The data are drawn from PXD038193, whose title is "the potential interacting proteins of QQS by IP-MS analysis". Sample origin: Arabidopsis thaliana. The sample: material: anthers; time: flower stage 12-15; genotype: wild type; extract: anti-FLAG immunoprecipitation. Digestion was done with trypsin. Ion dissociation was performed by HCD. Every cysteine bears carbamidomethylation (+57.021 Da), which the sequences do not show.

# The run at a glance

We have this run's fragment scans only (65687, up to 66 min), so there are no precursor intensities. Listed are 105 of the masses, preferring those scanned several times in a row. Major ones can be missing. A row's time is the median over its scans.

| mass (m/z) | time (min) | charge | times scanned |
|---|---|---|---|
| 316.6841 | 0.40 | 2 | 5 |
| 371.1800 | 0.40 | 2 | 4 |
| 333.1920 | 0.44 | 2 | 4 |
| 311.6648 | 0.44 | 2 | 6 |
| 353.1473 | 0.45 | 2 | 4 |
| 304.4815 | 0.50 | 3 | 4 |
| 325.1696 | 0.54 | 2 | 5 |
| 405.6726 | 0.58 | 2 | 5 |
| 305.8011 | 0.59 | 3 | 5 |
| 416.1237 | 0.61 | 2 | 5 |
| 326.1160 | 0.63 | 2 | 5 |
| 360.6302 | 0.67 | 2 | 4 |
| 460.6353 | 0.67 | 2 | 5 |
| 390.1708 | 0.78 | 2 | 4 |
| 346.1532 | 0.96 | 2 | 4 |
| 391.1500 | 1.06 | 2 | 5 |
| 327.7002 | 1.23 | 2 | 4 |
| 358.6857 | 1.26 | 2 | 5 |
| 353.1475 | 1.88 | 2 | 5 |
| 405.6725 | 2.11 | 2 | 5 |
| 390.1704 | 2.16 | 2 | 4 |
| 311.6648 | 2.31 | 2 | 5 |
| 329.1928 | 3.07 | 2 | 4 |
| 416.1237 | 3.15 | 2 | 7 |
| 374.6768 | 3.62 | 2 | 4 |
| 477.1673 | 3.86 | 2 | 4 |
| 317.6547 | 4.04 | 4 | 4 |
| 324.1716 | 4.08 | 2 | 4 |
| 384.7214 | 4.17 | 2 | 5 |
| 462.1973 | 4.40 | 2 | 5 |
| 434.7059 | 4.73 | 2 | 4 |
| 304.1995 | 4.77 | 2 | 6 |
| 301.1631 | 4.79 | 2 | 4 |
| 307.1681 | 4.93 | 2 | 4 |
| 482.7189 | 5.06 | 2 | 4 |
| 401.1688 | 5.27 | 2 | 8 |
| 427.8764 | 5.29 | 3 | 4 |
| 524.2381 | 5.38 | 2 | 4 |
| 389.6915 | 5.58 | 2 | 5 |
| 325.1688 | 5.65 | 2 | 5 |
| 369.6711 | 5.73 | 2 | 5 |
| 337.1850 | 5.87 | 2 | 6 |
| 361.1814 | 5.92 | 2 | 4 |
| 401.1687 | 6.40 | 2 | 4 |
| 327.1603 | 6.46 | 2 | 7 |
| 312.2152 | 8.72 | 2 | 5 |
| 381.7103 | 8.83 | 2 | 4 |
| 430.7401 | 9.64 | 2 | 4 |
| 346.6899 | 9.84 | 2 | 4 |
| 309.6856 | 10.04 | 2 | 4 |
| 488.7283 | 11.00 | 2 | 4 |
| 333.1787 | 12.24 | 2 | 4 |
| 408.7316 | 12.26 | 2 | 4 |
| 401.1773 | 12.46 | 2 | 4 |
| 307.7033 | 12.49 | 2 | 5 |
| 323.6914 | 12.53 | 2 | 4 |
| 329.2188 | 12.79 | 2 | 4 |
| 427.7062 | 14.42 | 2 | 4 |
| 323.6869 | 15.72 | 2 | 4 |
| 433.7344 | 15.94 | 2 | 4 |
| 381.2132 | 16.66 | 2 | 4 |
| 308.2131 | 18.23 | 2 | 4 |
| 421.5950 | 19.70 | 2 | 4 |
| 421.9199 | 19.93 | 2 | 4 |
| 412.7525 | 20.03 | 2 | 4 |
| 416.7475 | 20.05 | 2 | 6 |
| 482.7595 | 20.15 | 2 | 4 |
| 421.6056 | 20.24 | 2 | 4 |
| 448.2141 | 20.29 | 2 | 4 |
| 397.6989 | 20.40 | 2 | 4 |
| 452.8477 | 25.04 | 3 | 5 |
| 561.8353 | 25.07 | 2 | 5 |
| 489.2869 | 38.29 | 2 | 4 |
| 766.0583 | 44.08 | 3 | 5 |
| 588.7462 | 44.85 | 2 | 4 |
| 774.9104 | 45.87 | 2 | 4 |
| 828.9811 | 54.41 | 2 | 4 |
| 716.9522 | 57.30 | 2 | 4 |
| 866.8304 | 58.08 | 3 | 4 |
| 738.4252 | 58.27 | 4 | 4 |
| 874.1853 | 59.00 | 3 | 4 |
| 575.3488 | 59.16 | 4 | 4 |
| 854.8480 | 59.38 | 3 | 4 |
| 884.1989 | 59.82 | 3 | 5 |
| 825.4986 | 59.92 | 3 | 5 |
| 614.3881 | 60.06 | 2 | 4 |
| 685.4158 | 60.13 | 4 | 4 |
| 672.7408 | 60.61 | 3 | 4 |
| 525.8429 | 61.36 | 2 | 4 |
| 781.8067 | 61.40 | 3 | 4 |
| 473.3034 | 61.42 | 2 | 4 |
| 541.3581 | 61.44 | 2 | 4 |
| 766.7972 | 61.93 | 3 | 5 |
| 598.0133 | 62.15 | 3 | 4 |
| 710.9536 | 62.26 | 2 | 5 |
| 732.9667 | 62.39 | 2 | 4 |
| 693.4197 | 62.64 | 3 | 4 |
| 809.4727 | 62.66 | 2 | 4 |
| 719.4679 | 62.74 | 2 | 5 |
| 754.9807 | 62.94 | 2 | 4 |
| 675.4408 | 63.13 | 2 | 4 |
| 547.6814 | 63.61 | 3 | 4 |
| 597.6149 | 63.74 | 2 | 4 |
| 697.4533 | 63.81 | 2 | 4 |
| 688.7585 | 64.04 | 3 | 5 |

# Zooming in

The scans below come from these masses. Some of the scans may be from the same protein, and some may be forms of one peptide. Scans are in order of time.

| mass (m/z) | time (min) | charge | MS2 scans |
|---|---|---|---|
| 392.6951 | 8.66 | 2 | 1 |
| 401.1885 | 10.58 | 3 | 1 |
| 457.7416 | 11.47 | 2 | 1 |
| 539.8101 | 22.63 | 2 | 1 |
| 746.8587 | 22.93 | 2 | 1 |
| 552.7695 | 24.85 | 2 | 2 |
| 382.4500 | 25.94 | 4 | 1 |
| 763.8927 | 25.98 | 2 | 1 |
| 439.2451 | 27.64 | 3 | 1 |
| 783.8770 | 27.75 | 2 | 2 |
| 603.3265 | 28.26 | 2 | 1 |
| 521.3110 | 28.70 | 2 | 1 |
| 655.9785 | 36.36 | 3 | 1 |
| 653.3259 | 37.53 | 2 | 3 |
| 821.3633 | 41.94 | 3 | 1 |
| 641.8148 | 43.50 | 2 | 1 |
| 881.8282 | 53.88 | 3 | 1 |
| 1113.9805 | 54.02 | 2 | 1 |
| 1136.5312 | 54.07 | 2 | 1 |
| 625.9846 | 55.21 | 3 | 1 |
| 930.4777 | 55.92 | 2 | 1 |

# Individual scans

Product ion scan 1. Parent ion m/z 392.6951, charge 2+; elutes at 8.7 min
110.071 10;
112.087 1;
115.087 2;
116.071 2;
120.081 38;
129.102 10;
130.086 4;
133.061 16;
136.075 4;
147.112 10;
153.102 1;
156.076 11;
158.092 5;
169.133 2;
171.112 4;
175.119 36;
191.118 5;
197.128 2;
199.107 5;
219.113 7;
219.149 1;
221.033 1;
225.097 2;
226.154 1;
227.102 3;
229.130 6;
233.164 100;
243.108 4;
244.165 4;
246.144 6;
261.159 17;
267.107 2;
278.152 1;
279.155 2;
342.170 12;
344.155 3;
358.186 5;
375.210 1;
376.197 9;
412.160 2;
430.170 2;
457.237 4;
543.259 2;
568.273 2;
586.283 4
Suggested sequence: TPELTSH
ID confidence: 0.99
Could also be: none in contention
Matched peaks: y6^2 342.170, y1 156.076, imm H 110.071, b2 199.107, y2 243.108, a2 171.112, y4 457.237, y5 586.283, y3 344.155, y5-H2O 568.273, y2-H2O 225.097

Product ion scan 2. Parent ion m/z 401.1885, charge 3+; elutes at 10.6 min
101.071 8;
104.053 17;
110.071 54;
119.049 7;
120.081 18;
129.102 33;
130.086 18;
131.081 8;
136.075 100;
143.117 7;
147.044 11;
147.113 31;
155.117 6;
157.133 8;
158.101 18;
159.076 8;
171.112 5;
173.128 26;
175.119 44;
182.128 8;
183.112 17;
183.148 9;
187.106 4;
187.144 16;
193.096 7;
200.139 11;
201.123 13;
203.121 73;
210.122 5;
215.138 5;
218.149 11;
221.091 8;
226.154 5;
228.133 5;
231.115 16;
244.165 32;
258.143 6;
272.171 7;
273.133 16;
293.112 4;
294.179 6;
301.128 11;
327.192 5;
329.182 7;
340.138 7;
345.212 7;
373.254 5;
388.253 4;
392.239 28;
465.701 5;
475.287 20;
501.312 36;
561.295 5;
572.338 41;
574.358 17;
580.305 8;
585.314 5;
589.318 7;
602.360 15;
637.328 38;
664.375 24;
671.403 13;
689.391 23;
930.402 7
Suggested sequence: ASIDEHECLK
ID confidence: 0.90
Could also be: none in contention
Matched peaks: imm H 110.071, y1-H2O 129.102, a3 244.165, y1 147.113, y1-NH3 130.086, b2 159.076, a2 131.081, y7 930.402, y7^2 465.701

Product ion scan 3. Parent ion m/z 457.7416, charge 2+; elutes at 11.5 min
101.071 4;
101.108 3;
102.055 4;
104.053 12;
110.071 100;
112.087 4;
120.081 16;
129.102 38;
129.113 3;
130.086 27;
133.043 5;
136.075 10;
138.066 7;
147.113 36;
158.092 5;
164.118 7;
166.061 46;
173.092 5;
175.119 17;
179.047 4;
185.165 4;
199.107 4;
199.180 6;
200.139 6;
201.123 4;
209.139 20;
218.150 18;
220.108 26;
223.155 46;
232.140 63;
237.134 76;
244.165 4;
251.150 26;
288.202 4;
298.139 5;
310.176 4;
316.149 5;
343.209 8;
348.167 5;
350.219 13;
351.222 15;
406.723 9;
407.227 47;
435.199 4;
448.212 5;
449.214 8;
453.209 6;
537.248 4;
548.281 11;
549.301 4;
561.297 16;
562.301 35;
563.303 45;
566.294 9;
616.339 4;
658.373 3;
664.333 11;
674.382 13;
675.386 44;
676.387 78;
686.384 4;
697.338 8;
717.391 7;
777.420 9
Suggested sequence: HIDSLMAK
ID confidence: 0.99
Could also be: none in contention
Matched peaks: imm H 110.071, a2 223.155, y1-H2O 129.102, y1 147.113, y1-NH3 130.086, b2 251.150, y2 218.150, imm M 104.053, y6 664.333, b5-H2O 548.281, b5 566.294, y7 777.420, b6 697.338, y2-H2O 200.139, b4 453.209, b3-H2O 348.167, int IDS 316.149, int IDS-H2O 298.139, y5 549.301, y2-NH3 201.123, b4-H2O 435.199, imm K 101.108

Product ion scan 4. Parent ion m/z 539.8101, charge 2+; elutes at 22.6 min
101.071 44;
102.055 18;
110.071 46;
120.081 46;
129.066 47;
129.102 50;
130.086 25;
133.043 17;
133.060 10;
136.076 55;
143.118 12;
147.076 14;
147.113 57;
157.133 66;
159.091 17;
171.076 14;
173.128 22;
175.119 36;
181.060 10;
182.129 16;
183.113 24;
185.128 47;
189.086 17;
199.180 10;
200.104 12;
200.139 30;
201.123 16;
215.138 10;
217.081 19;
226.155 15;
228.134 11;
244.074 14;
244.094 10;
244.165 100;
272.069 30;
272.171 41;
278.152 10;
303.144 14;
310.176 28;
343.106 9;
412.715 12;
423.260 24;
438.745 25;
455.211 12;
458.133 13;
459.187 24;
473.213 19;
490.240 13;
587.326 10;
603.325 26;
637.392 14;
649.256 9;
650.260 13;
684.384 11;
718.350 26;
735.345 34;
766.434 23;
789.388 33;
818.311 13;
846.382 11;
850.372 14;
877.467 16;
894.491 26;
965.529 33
Suggested sequence: IAQETILYK
ID confidence: 0.99
Could also be: none in contention
Matched peaks: a2 157.133, y1 147.113, imm Y 136.076, y1-H2O 129.102, b2 185.128, imm Q 101.071, y8 965.529, y2 310.176, y7 894.491, y1-NH3 130.086, y7-H2O^2 438.745, y3 423.260, y6 766.434, imm E 102.055, y7-NH3 877.467, y5 637.392

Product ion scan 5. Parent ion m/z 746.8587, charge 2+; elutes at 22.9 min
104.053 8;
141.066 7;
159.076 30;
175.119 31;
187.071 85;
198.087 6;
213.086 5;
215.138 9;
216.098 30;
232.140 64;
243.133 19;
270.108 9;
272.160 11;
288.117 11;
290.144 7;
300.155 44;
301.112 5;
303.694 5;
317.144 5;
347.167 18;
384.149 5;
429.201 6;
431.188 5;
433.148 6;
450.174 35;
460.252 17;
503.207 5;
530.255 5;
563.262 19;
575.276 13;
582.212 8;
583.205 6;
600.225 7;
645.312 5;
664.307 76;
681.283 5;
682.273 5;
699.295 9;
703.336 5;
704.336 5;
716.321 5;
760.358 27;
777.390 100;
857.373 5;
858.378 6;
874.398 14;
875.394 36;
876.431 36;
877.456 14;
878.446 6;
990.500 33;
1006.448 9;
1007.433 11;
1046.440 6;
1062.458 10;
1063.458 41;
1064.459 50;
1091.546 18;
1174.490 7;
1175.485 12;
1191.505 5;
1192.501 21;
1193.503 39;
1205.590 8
Suggested sequence: GETNTNVITICDR
ID confidence: 0.99
Could also be: none in contention
Matched peaks: y6 777.390, b2 187.071, y5 664.307, y3 450.174, y8 990.500, y1 175.119, int TN 216.098, a2 159.076, y6-NH3 760.358, y4 563.262, y9 1091.546, b3 288.117, b7-NH3 699.295, b3-H2O 270.108, int IT 215.138, y10 1205.590, b6-NH3 600.225, y2 290.144, y3-NH3 433.148, int TN-H2O 198.087, b5 503.207, b7 716.321, y11-NH3^2 645.312, int TNT 317.144, b4-H2O 384.149, int TNTN 431.188
Another precursor seems to contribute: DAIEGMNGQDLDGR (2+, m/z 745.83): y2 232.140, b3 300.155, y3 347.167, y4 460.252, y5 575.276, y6 703.336, y8 874.398, y10 1062.458, y11 1191.505

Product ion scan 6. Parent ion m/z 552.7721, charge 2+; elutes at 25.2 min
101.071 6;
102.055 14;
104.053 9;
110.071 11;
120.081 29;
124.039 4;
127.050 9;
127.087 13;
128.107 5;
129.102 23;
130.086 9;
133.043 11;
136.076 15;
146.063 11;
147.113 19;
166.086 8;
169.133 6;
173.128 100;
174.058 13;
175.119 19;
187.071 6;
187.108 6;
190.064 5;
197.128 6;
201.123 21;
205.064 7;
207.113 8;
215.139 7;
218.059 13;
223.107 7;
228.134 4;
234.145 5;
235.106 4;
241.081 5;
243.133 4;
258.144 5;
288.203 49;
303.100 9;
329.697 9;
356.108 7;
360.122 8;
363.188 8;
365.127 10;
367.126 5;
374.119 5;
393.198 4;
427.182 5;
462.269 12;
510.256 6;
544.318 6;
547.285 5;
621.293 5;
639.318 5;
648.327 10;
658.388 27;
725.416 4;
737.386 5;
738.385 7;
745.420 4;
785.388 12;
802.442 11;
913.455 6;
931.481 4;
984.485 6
Suggested sequence: (+42.01)-MEGSPVTSVR
ID confidence: 0.99
Could also be: none in contention
Matched peaks: y6 658.388, y1 175.119, imm E 102.055, b1 174.058, y4 462.269, a1 146.063, y8 802.442, y6^2 329.697, imm M 104.053, b2 303.100, b3 360.122, y7 745.420, y9 931.481
Another precursor seems to contribute: CGFVQFSEK (2+, m/z 551.26): y1 147.113, b2 218.059, y3 363.188, b3 365.127, y4 510.256, y6 737.386

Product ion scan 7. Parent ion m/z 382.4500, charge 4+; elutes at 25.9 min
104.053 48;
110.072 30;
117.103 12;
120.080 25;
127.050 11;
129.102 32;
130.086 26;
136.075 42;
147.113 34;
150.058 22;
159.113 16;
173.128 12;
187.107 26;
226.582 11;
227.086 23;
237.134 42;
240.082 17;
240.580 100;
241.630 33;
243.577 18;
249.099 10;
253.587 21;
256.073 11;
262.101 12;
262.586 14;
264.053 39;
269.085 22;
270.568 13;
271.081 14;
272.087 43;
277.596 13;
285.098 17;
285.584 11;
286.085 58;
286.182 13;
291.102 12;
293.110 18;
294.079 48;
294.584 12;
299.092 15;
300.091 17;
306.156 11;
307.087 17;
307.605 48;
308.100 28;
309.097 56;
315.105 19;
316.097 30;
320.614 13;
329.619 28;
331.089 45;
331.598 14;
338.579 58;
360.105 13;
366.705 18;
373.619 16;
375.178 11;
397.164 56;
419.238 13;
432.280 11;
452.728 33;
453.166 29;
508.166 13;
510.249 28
Suggested sequence: VHCLLGDYHTALK
ID confidence: 0.99
Could also be: none in contention
Matched peaks: b3 397.164, imm Y 136.075, b2 237.134, y1 147.113, y8^2 452.728, y1-H2O 129.102, imm H 110.072, b4 510.249, y1-NH3 130.086, y6^2 366.705, y4 432.280

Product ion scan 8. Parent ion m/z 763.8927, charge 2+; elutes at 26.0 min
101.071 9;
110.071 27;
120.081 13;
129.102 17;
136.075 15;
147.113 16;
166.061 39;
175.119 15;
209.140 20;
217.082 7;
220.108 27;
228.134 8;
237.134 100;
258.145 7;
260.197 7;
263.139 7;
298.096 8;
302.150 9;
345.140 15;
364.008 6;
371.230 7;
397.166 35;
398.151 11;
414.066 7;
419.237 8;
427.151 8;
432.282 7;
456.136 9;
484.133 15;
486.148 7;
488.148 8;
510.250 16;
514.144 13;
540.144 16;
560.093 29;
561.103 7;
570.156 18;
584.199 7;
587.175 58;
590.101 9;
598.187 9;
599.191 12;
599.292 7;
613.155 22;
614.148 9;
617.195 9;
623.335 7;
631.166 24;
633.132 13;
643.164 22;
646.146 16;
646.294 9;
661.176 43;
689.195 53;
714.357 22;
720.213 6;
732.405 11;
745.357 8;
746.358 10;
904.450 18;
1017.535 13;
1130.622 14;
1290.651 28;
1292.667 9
Same neutral mass as scan 7, at another charge and at about the same time. Recurring here: that scan's b2, b3, b4, y1 and y4.
Suggested sequence: VHCLLGDYHTALK
ID confidence: 0.99
Could also be: none in contention
Matched peaks: b2 237.134, b3 397.166, y11 1290.651, imm H 110.071, y12^2 714.357, a2 209.140, y8 904.450, y1-H2O 129.102, b4 510.250, y1 147.113, imm Y 136.075, y10 1130.622, y9 1017.535, y6 732.405, y2 260.197, b5 623.335, y4 432.282

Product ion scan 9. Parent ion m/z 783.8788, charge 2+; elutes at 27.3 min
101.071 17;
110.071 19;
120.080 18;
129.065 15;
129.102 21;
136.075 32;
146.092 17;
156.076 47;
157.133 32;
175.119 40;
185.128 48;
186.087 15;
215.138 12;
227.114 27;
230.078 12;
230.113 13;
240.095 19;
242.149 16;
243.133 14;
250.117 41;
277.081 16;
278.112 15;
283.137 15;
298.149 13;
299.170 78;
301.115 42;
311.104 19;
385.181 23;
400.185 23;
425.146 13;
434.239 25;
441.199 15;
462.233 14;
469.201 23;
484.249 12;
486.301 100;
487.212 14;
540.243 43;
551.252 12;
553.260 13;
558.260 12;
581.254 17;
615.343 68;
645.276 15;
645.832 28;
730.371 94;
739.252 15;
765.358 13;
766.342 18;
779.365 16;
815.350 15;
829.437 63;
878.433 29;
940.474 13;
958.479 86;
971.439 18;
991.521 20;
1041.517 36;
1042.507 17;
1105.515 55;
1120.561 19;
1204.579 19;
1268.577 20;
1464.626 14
Suggested sequence: LANYM(+15.99)EVDEPTLR
ID confidence: 0.99
Could also be: none in contention
Matched peaks: y4 486.301, y6 730.371, y8 958.479, b3 299.170, y5 615.343, y7 829.437, y9 1105.515, b2 185.128, int NY-CO 250.117, y1 175.119, y9-CH4SO 1041.517, imm Y 136.075, a2 157.133, a4 434.239, y10 1268.577, int YM(+15.99) 311.104, y10-CH4SO 1204.579, int VDEP 441.199, int AN 186.087, int NY 278.112, b4 462.233, y8-H2O 940.474, int NYM(+15.99) 425.146, y9^2 553.260, int TL 215.138

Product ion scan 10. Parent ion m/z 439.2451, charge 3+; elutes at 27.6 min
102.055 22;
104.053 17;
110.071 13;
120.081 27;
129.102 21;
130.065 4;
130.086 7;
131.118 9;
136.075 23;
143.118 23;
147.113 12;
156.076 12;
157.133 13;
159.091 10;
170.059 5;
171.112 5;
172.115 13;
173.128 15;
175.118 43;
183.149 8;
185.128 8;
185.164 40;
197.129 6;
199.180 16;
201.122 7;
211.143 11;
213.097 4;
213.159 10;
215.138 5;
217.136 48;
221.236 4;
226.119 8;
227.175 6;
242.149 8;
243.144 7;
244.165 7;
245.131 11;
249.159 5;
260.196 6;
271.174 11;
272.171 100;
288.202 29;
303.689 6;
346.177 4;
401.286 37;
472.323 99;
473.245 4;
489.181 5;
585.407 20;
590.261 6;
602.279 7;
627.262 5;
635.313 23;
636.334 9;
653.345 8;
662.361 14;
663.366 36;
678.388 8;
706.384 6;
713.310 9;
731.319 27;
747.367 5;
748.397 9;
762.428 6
Suggested sequence: NKTEEEIALLR
ID confidence: 0.99
Could also be: none in contention
Matched peaks: y4 472.323, y1 175.118, y3 401.286, y2 288.202, b6 731.319, imm E 102.055, y5 585.407, y2-NH3 271.174, b6-H2O 713.310, b2-NH3 226.119, b2 243.144, b5 602.279, int TEEE 489.181

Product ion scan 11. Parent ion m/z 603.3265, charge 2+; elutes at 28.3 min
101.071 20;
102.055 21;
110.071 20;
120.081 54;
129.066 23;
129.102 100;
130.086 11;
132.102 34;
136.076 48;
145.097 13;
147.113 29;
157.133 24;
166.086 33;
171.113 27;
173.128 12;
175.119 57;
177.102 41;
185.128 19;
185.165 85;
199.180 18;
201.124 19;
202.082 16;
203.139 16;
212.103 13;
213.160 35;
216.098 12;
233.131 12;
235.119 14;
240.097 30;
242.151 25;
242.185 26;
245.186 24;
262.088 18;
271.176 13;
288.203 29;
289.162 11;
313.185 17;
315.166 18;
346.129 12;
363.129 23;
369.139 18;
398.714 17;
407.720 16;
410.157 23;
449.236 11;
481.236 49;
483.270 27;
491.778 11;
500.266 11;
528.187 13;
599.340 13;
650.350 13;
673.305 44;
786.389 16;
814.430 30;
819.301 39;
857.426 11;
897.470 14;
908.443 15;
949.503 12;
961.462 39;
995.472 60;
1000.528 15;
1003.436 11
Suggested sequence: LKEEVTNM(+15.99)II
ID confidence: 0.99
Could also be: none in contention
Matched peaks: b8^2 481.236, b8 961.462, y1 132.102, b7 814.430, b2 242.185, y2 245.186, imm E 102.055, b7-H2O^2 398.714, b7^2 407.720, b8-CH4SO 897.470, b5 599.340, b4 500.266

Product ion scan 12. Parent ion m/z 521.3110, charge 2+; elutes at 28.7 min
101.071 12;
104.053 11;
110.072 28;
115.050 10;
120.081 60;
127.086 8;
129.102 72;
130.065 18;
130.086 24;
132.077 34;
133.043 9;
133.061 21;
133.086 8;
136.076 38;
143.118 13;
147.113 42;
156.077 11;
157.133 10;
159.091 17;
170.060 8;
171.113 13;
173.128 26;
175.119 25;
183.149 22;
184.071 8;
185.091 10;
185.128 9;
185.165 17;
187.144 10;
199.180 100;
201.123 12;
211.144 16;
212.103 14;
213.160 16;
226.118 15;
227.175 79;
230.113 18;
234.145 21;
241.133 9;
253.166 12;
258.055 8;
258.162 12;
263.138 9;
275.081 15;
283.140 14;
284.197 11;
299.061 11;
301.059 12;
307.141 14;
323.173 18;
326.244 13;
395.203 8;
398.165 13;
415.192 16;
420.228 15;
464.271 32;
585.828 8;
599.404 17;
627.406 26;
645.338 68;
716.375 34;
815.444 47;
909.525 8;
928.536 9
Suggested sequence: ILVAPQLCK
ID confidence: 0.99
Could also be: none in contention
Matched peaks: a2 199.180, b2 227.175, y1-H2O 129.102, y5 645.338, y7 815.444, y1 147.113, y6 716.375, y1-NH3 130.086, y5^2 323.173, y3 420.228, y2 307.141, b3 326.244, imm Q 101.071, int LVA 284.197, imm C(cam) 133.043, y8 928.536

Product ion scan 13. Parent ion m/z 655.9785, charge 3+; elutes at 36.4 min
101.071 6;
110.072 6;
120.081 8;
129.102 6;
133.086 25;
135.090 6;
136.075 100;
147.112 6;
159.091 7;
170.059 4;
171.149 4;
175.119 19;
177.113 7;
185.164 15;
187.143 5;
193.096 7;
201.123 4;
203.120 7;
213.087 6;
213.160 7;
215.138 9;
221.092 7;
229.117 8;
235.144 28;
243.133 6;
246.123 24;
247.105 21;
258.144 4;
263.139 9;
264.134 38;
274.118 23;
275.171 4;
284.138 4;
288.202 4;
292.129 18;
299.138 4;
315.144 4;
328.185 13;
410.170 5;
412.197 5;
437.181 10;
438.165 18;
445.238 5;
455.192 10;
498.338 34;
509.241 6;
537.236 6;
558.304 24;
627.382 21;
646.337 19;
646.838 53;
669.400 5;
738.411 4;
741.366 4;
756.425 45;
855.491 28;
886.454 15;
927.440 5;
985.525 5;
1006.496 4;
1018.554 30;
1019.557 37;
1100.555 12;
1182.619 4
Suggested sequence: VYCTHTAPDYSLPWQK
ID confidence: 0.90
Could also be: none in contention
Matched peaks: imm Y 136.075, a2 235.144, y4 558.304, b2 263.139, imm W 159.091, imm H 110.072, imm Q 101.071, y1-H2O 129.102, y1 147.112, int PWQ 412.197, y2 275.171, y2-NH3 258.144
Another precursor seems to contribute: QYYVEEPLLR (2+, m/z 655.34): y1 175.119, y2 288.202, b2 292.129, b3 455.192, y4 498.338, y5 627.382, y6 756.425, y7 855.491, y8 1018.554

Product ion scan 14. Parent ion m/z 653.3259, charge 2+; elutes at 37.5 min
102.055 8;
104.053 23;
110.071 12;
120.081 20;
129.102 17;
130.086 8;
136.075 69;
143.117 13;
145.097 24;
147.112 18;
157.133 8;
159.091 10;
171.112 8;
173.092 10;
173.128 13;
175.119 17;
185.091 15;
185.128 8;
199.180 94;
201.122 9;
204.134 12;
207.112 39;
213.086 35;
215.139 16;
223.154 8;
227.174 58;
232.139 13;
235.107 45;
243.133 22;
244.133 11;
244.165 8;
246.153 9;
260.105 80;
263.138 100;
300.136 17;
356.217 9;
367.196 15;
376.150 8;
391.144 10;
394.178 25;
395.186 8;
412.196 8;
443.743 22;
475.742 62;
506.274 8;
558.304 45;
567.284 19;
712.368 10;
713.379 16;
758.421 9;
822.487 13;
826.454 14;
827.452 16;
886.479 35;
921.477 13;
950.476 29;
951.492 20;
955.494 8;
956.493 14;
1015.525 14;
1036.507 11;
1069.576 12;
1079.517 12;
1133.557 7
Suggested sequence: TAPDYSLPWQK
ID confidence: 0.95
Could also be: none in contention
Matched peaks: imm Y 136.075, y4 558.304, a2 145.097, y9^2 567.284, y1 147.112, y1-H2O 129.102, y7 921.477, y8 1036.507, b2 173.092, imm W 159.091, y6 758.421, y1-NH3 130.086, y9 1133.557

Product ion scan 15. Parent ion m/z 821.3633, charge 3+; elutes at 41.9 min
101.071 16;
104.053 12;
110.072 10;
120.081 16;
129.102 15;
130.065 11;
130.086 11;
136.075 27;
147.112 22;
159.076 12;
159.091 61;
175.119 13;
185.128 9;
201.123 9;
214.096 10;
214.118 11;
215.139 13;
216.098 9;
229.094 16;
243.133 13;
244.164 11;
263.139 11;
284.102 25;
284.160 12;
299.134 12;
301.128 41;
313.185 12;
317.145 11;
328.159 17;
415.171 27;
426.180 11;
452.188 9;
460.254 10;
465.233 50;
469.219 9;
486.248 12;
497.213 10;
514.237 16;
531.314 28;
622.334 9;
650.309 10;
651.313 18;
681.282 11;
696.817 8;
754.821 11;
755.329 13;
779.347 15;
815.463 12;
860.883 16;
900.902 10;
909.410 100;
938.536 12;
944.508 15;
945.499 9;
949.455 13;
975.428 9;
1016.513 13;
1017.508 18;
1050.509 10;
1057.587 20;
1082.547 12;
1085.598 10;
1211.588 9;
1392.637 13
Suggested sequence: WNNVMPPCAPTDLNHEEFYK
ID confidence: 0.90
Could also be: none in contention
Matched peaks: y15^2 909.410, imm W 159.091, b2 301.128, imm Y 136.075, b3 415.171, b2-NH3 284.102, y1 147.112, int NNV 328.159, imm F 120.081, int NN 229.094, b4 514.237, y14^2 860.883, y1-H2O 129.102, y11 1392.637, a4 486.248, imm M 104.053, int PPCA 426.180, int NV 214.118, y1-NH3 130.086, y15-NH3^2 900.902, b4-NH3 497.213, imm H 110.072, y11^2 696.817

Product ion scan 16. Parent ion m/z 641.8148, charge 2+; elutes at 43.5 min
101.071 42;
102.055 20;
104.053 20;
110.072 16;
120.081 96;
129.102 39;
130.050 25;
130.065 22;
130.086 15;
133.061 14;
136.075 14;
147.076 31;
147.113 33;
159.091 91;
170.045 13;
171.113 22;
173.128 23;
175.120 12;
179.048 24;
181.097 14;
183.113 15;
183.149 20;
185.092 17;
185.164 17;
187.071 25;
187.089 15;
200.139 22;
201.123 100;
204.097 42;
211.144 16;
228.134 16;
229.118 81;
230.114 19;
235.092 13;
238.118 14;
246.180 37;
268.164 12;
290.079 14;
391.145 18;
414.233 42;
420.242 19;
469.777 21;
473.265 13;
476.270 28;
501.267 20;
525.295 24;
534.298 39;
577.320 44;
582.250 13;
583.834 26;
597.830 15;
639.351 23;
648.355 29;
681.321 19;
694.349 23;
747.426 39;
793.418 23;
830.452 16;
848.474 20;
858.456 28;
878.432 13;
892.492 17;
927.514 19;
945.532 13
Suggested sequence: MMQVVGDFISR
ID confidence: 0.90
Could also be: none in contention
Matched peaks: imm F 120.081, imm Q 101.071, y7 793.418, y6 694.349, imm M 104.053, b3 391.145, y8 892.492, a2 235.092, y1 175.120

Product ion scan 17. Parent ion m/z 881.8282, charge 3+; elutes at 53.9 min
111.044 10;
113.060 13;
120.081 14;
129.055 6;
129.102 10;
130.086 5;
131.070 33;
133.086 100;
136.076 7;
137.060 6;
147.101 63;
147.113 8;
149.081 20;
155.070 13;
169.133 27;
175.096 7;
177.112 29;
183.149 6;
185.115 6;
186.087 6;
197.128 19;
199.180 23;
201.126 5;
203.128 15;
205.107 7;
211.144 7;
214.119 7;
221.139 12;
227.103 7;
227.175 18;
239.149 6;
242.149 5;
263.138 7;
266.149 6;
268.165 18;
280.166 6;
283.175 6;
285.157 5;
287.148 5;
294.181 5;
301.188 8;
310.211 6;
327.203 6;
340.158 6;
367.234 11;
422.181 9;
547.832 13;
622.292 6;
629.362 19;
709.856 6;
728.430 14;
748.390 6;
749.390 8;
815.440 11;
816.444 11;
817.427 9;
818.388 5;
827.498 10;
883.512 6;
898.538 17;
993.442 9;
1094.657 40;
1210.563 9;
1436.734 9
Suggested sequence: ILTYKPESFELDIPVAVVGTGLGPK
ID confidence: 0.90
Could also be: none in contention
Matched peaks: y12 1094.657, a2 199.180, y7 629.362, int PVA 268.165, b2 227.175, y10 898.538, y8 728.430, imm F 120.081, y12^2 547.832, int PVAV 367.234, y9 827.498, y1-H2O 129.102, b12 1436.734, y1 147.113, y3 301.188, imm Y 136.076, int AVVG 327.203, y3-H2O 283.175, b3-H2O 310.211, y1-NH3 130.086

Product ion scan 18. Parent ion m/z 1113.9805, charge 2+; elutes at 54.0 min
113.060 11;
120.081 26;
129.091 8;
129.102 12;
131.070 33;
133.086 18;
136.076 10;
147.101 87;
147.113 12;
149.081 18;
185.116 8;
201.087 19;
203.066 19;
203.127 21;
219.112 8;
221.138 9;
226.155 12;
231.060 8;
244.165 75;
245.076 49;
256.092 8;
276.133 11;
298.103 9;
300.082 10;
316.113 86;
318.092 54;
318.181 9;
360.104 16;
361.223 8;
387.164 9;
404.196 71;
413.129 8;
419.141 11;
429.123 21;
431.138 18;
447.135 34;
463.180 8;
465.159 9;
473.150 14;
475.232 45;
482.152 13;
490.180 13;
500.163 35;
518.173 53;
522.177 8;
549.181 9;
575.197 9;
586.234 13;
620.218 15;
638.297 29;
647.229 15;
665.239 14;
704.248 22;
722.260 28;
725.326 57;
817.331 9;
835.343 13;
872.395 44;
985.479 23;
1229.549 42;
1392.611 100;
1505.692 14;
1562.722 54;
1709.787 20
Suggested sequence: SDDEAFGIYDELFSYACPK
ID confidence: 0.99
Could also be: none in contention
Matched peaks: y11 1392.611, int DEA 316.113, y2 244.165, y3 404.196, y6 725.326, b3 318.092, y13 1562.722, b5 518.173, int DE 245.076, y4 475.232, y7 872.395, y10 1229.549, b5-H2O 500.163, b4 447.135, y5 638.297, b7 722.260, imm F 120.081, y8 985.479, b7-H2O 704.248, b4-H2O 429.123, y14 1709.787, int EA 201.087, b2 203.066, int DDEA 431.138, int DDE 360.104, b6-H2O 647.229, b6 665.239, y12 1505.692, a5 490.180, b8 835.343, y1 147.113, y2-H2O 226.155, y1-H2O 129.102, int AFG 276.133, a4 419.141, imm Y 136.076, b3-H2O 300.082, int FGI 318.181, b8-H2O 817.331, int DEA-H2O 298.103, int DD 231.060, int AF 219.112, int DEAF 463.180

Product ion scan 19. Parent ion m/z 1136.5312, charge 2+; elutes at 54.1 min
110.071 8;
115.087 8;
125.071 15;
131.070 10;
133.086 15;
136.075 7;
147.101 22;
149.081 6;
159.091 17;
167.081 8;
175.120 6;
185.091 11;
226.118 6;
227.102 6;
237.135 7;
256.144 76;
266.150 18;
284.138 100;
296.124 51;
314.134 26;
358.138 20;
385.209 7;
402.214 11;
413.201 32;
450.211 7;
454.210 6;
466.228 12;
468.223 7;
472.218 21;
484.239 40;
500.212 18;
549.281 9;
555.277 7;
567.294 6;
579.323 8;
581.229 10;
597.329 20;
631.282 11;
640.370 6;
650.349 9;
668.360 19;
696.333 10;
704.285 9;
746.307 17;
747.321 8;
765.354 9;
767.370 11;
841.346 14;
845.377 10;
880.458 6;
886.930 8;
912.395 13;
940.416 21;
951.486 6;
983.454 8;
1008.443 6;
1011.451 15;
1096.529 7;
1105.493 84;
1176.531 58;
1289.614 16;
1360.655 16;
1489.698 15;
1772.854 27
Suggested sequence: DTPWPSVEAIAPYVDNDHVF
ID confidence: 0.99
Could also be: none in contention
Matched peaks: y9 1105.493, y10 1176.531, b3-H2O 296.124, int PSVEA 484.239, int PSVE 413.201, y16 1772.854, b3 314.134, a4 472.218, b4 500.212, imm W 159.091, y6 746.307, y11 1289.614, y12 1360.655, y13 1489.698, y5 631.282, y3 402.214, int PWPSVE 696.333, y7 845.377, int PYVDND 704.285, b7-H2O 765.354, b9 983.454, imm H 110.071, y16^2 886.930, int PWPS 468.223, int EAIA 385.209, b10 1096.529, imm Y 136.075, y8 1008.443, int PWPSV 567.294

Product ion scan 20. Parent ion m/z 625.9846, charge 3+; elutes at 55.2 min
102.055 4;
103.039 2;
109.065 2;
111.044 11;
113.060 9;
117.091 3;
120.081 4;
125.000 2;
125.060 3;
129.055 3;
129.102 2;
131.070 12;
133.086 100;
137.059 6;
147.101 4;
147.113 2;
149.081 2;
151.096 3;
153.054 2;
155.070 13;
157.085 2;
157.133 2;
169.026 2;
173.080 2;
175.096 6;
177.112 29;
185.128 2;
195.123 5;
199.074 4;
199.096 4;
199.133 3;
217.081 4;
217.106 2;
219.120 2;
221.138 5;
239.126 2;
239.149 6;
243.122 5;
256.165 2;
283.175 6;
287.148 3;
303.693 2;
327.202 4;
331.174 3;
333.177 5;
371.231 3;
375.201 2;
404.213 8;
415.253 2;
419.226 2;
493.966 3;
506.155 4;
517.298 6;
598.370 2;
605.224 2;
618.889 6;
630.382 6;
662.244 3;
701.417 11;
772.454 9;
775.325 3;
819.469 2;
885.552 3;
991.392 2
Suggested sequence: NDEM(+15.99)VGISELAALIAGEK
ID confidence: 0.99
Could also be: none in contention
Matched peaks: y7 701.417, y8 772.454, y4 404.213, y5 517.298, y6 630.382, y3 333.177, b4 506.155, imm E 102.055, b6 662.244, b7 775.325, y1 147.113, y1-H2O 129.102, b5 605.224

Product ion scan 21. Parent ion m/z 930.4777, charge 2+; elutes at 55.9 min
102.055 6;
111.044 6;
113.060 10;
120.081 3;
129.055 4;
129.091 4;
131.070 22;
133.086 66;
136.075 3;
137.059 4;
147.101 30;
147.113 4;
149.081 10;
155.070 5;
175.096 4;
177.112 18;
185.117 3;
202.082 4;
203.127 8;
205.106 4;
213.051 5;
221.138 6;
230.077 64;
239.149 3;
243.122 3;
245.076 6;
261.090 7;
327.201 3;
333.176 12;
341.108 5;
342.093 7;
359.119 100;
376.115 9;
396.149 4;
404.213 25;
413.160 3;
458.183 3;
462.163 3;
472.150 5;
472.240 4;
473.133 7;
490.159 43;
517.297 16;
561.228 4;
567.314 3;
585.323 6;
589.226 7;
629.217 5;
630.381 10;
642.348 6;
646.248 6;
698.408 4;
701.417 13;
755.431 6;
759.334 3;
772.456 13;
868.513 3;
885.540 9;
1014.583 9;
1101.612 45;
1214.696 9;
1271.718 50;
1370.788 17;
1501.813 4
Against scan 20, the neutral mass is about 15.99 Da lighter. Shared peaks include that scan's y1, y3, y4, y5, y6, y7 and y8. Moved by the same mass: that scan's b4 to 490.159, b5 to 589.226, b6 to 646.248, b7 to 759.334.
Suggested sequence: NDEMVGISELAALIAGEK
ID confidence: 0.99
Could also be: none in contention
Matched peaks: b3 359.119, b2 230.077, y13 1271.718, y11 1101.612, b4 490.159, y4 404.213, y14 1370.788, y5 517.297, y7 701.417, y8 772.456, y3 333.176, y6 630.381, y9 885.540, int DEM 376.115, y10 1014.583, y12 1214.696, int EM 261.090, b3-NH3 342.093, b5 589.226, b4-NH3 473.133, y8-NH3 755.431, b6 646.248, imm E 102.055, int DE 245.076, b6-NH3 629.217, b4-H2O 472.150, b2-NH3 213.051, b3-H2O 341.108, y15 1501.813, a2 202.082, y1 147.113, a5 561.228, b7 759.334, a4 462.163, y9-NH3 868.513

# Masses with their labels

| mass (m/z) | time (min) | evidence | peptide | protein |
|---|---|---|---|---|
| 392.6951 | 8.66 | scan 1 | TPELTSH | CER2 |
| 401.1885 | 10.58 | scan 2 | ASIDEHECLK | UGT73B1 |
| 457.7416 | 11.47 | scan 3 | HIDSLMAK | CER2 |
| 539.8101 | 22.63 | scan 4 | IAQETILYK | DUF7725 domain-containing protein (Q9FJC2) |
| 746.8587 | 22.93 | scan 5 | GETNTNVITICDR | CER2 |
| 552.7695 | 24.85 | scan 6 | (+42.01)-MEGSPVTSVR | CER2 |
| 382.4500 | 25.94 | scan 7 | VHCLLGDYHTALK | Eukaryotic translation initiation factor 3 subunit L (Q8H152) |
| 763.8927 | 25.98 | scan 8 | VHCLLGDYHTALK | Eukaryotic translation initiation factor 3 subunit L (Q8H152) |
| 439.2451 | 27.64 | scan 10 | NKTEEEIALLR | Eukaryotic translation initiation factor 3 subunit L (Q8H152) |
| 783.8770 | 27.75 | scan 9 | LANYM(+15.99)EVDEPTLR | Eukaryotic translation initiation factor 3 subunit L (Q8H152) |
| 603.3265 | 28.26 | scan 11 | LKEEVTNM(+15.99)II | CER2 |
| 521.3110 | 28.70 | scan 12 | ILVAPQLCK | CLH1 |
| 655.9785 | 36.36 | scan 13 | VYCTHTAPDYSLPWQK | DEGP2 |
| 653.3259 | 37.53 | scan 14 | TAPDYSLPWQK | DEGP2 |
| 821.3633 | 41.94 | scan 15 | WNNVMPPCAPTDLNHEEFYK | CLH1 |
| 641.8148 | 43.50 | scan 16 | MMQVVGDFISR | UGT73B1 |
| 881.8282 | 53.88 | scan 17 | ILTYKPESFELDIPVAVVGTGLGPK | CLH1 |
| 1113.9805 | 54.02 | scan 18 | SDDEAFGIYDELFSYACPK | Eukaryotic translation initiation factor 3 subunit L (Q8H152) |
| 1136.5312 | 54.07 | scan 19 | DTPWPSVEAIAPYVDNDHVF | Eukaryotic translation initiation factor 3 subunit L (Q8H152) |
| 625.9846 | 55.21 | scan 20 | NDEM(+15.99)VGISELAALIAGEK | CER2 |
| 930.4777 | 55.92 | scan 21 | NDEMVGISELAALIAGEK | CER2 |

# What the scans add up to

- Scans 1, 3, 5, 6, 11, 20 and 21: 6 peptides of Protein ECERIFERUM 2 (CER2, Q39048). These scans cover residues 1-10, 198-204, 243-250, 277-289, 308-325 and 412-421 of its 421 residues.
- Scans 2 and 16: 2 peptides of UDP-glycosyltransferase 73B1 (UGT73B1, Q8VZE9). These scans cover residues 271-280 and 420-430 of its 488 residues.
- Scans 7, 8, 9, 10, 18 and 19: 5 peptides of Eukaryotic translation initiation factor 3 subunit L (Q8H152). These scans cover residues 64-83, 157-167, 233-245, 358-376 and 433-445 of its 514 residues.
- Scans 12, 15 and 17: 3 peptides of Chlorophyllase-1 (CLH1, O22527). These scans cover residues 85-93 and 183-227 of its 324 residues.
- Scans 13 and 14: 2 peptides of Protease Do-like 2, chloroplastic (DEGP2, O82261). These scans cover residues 121-136 of its 607 residues.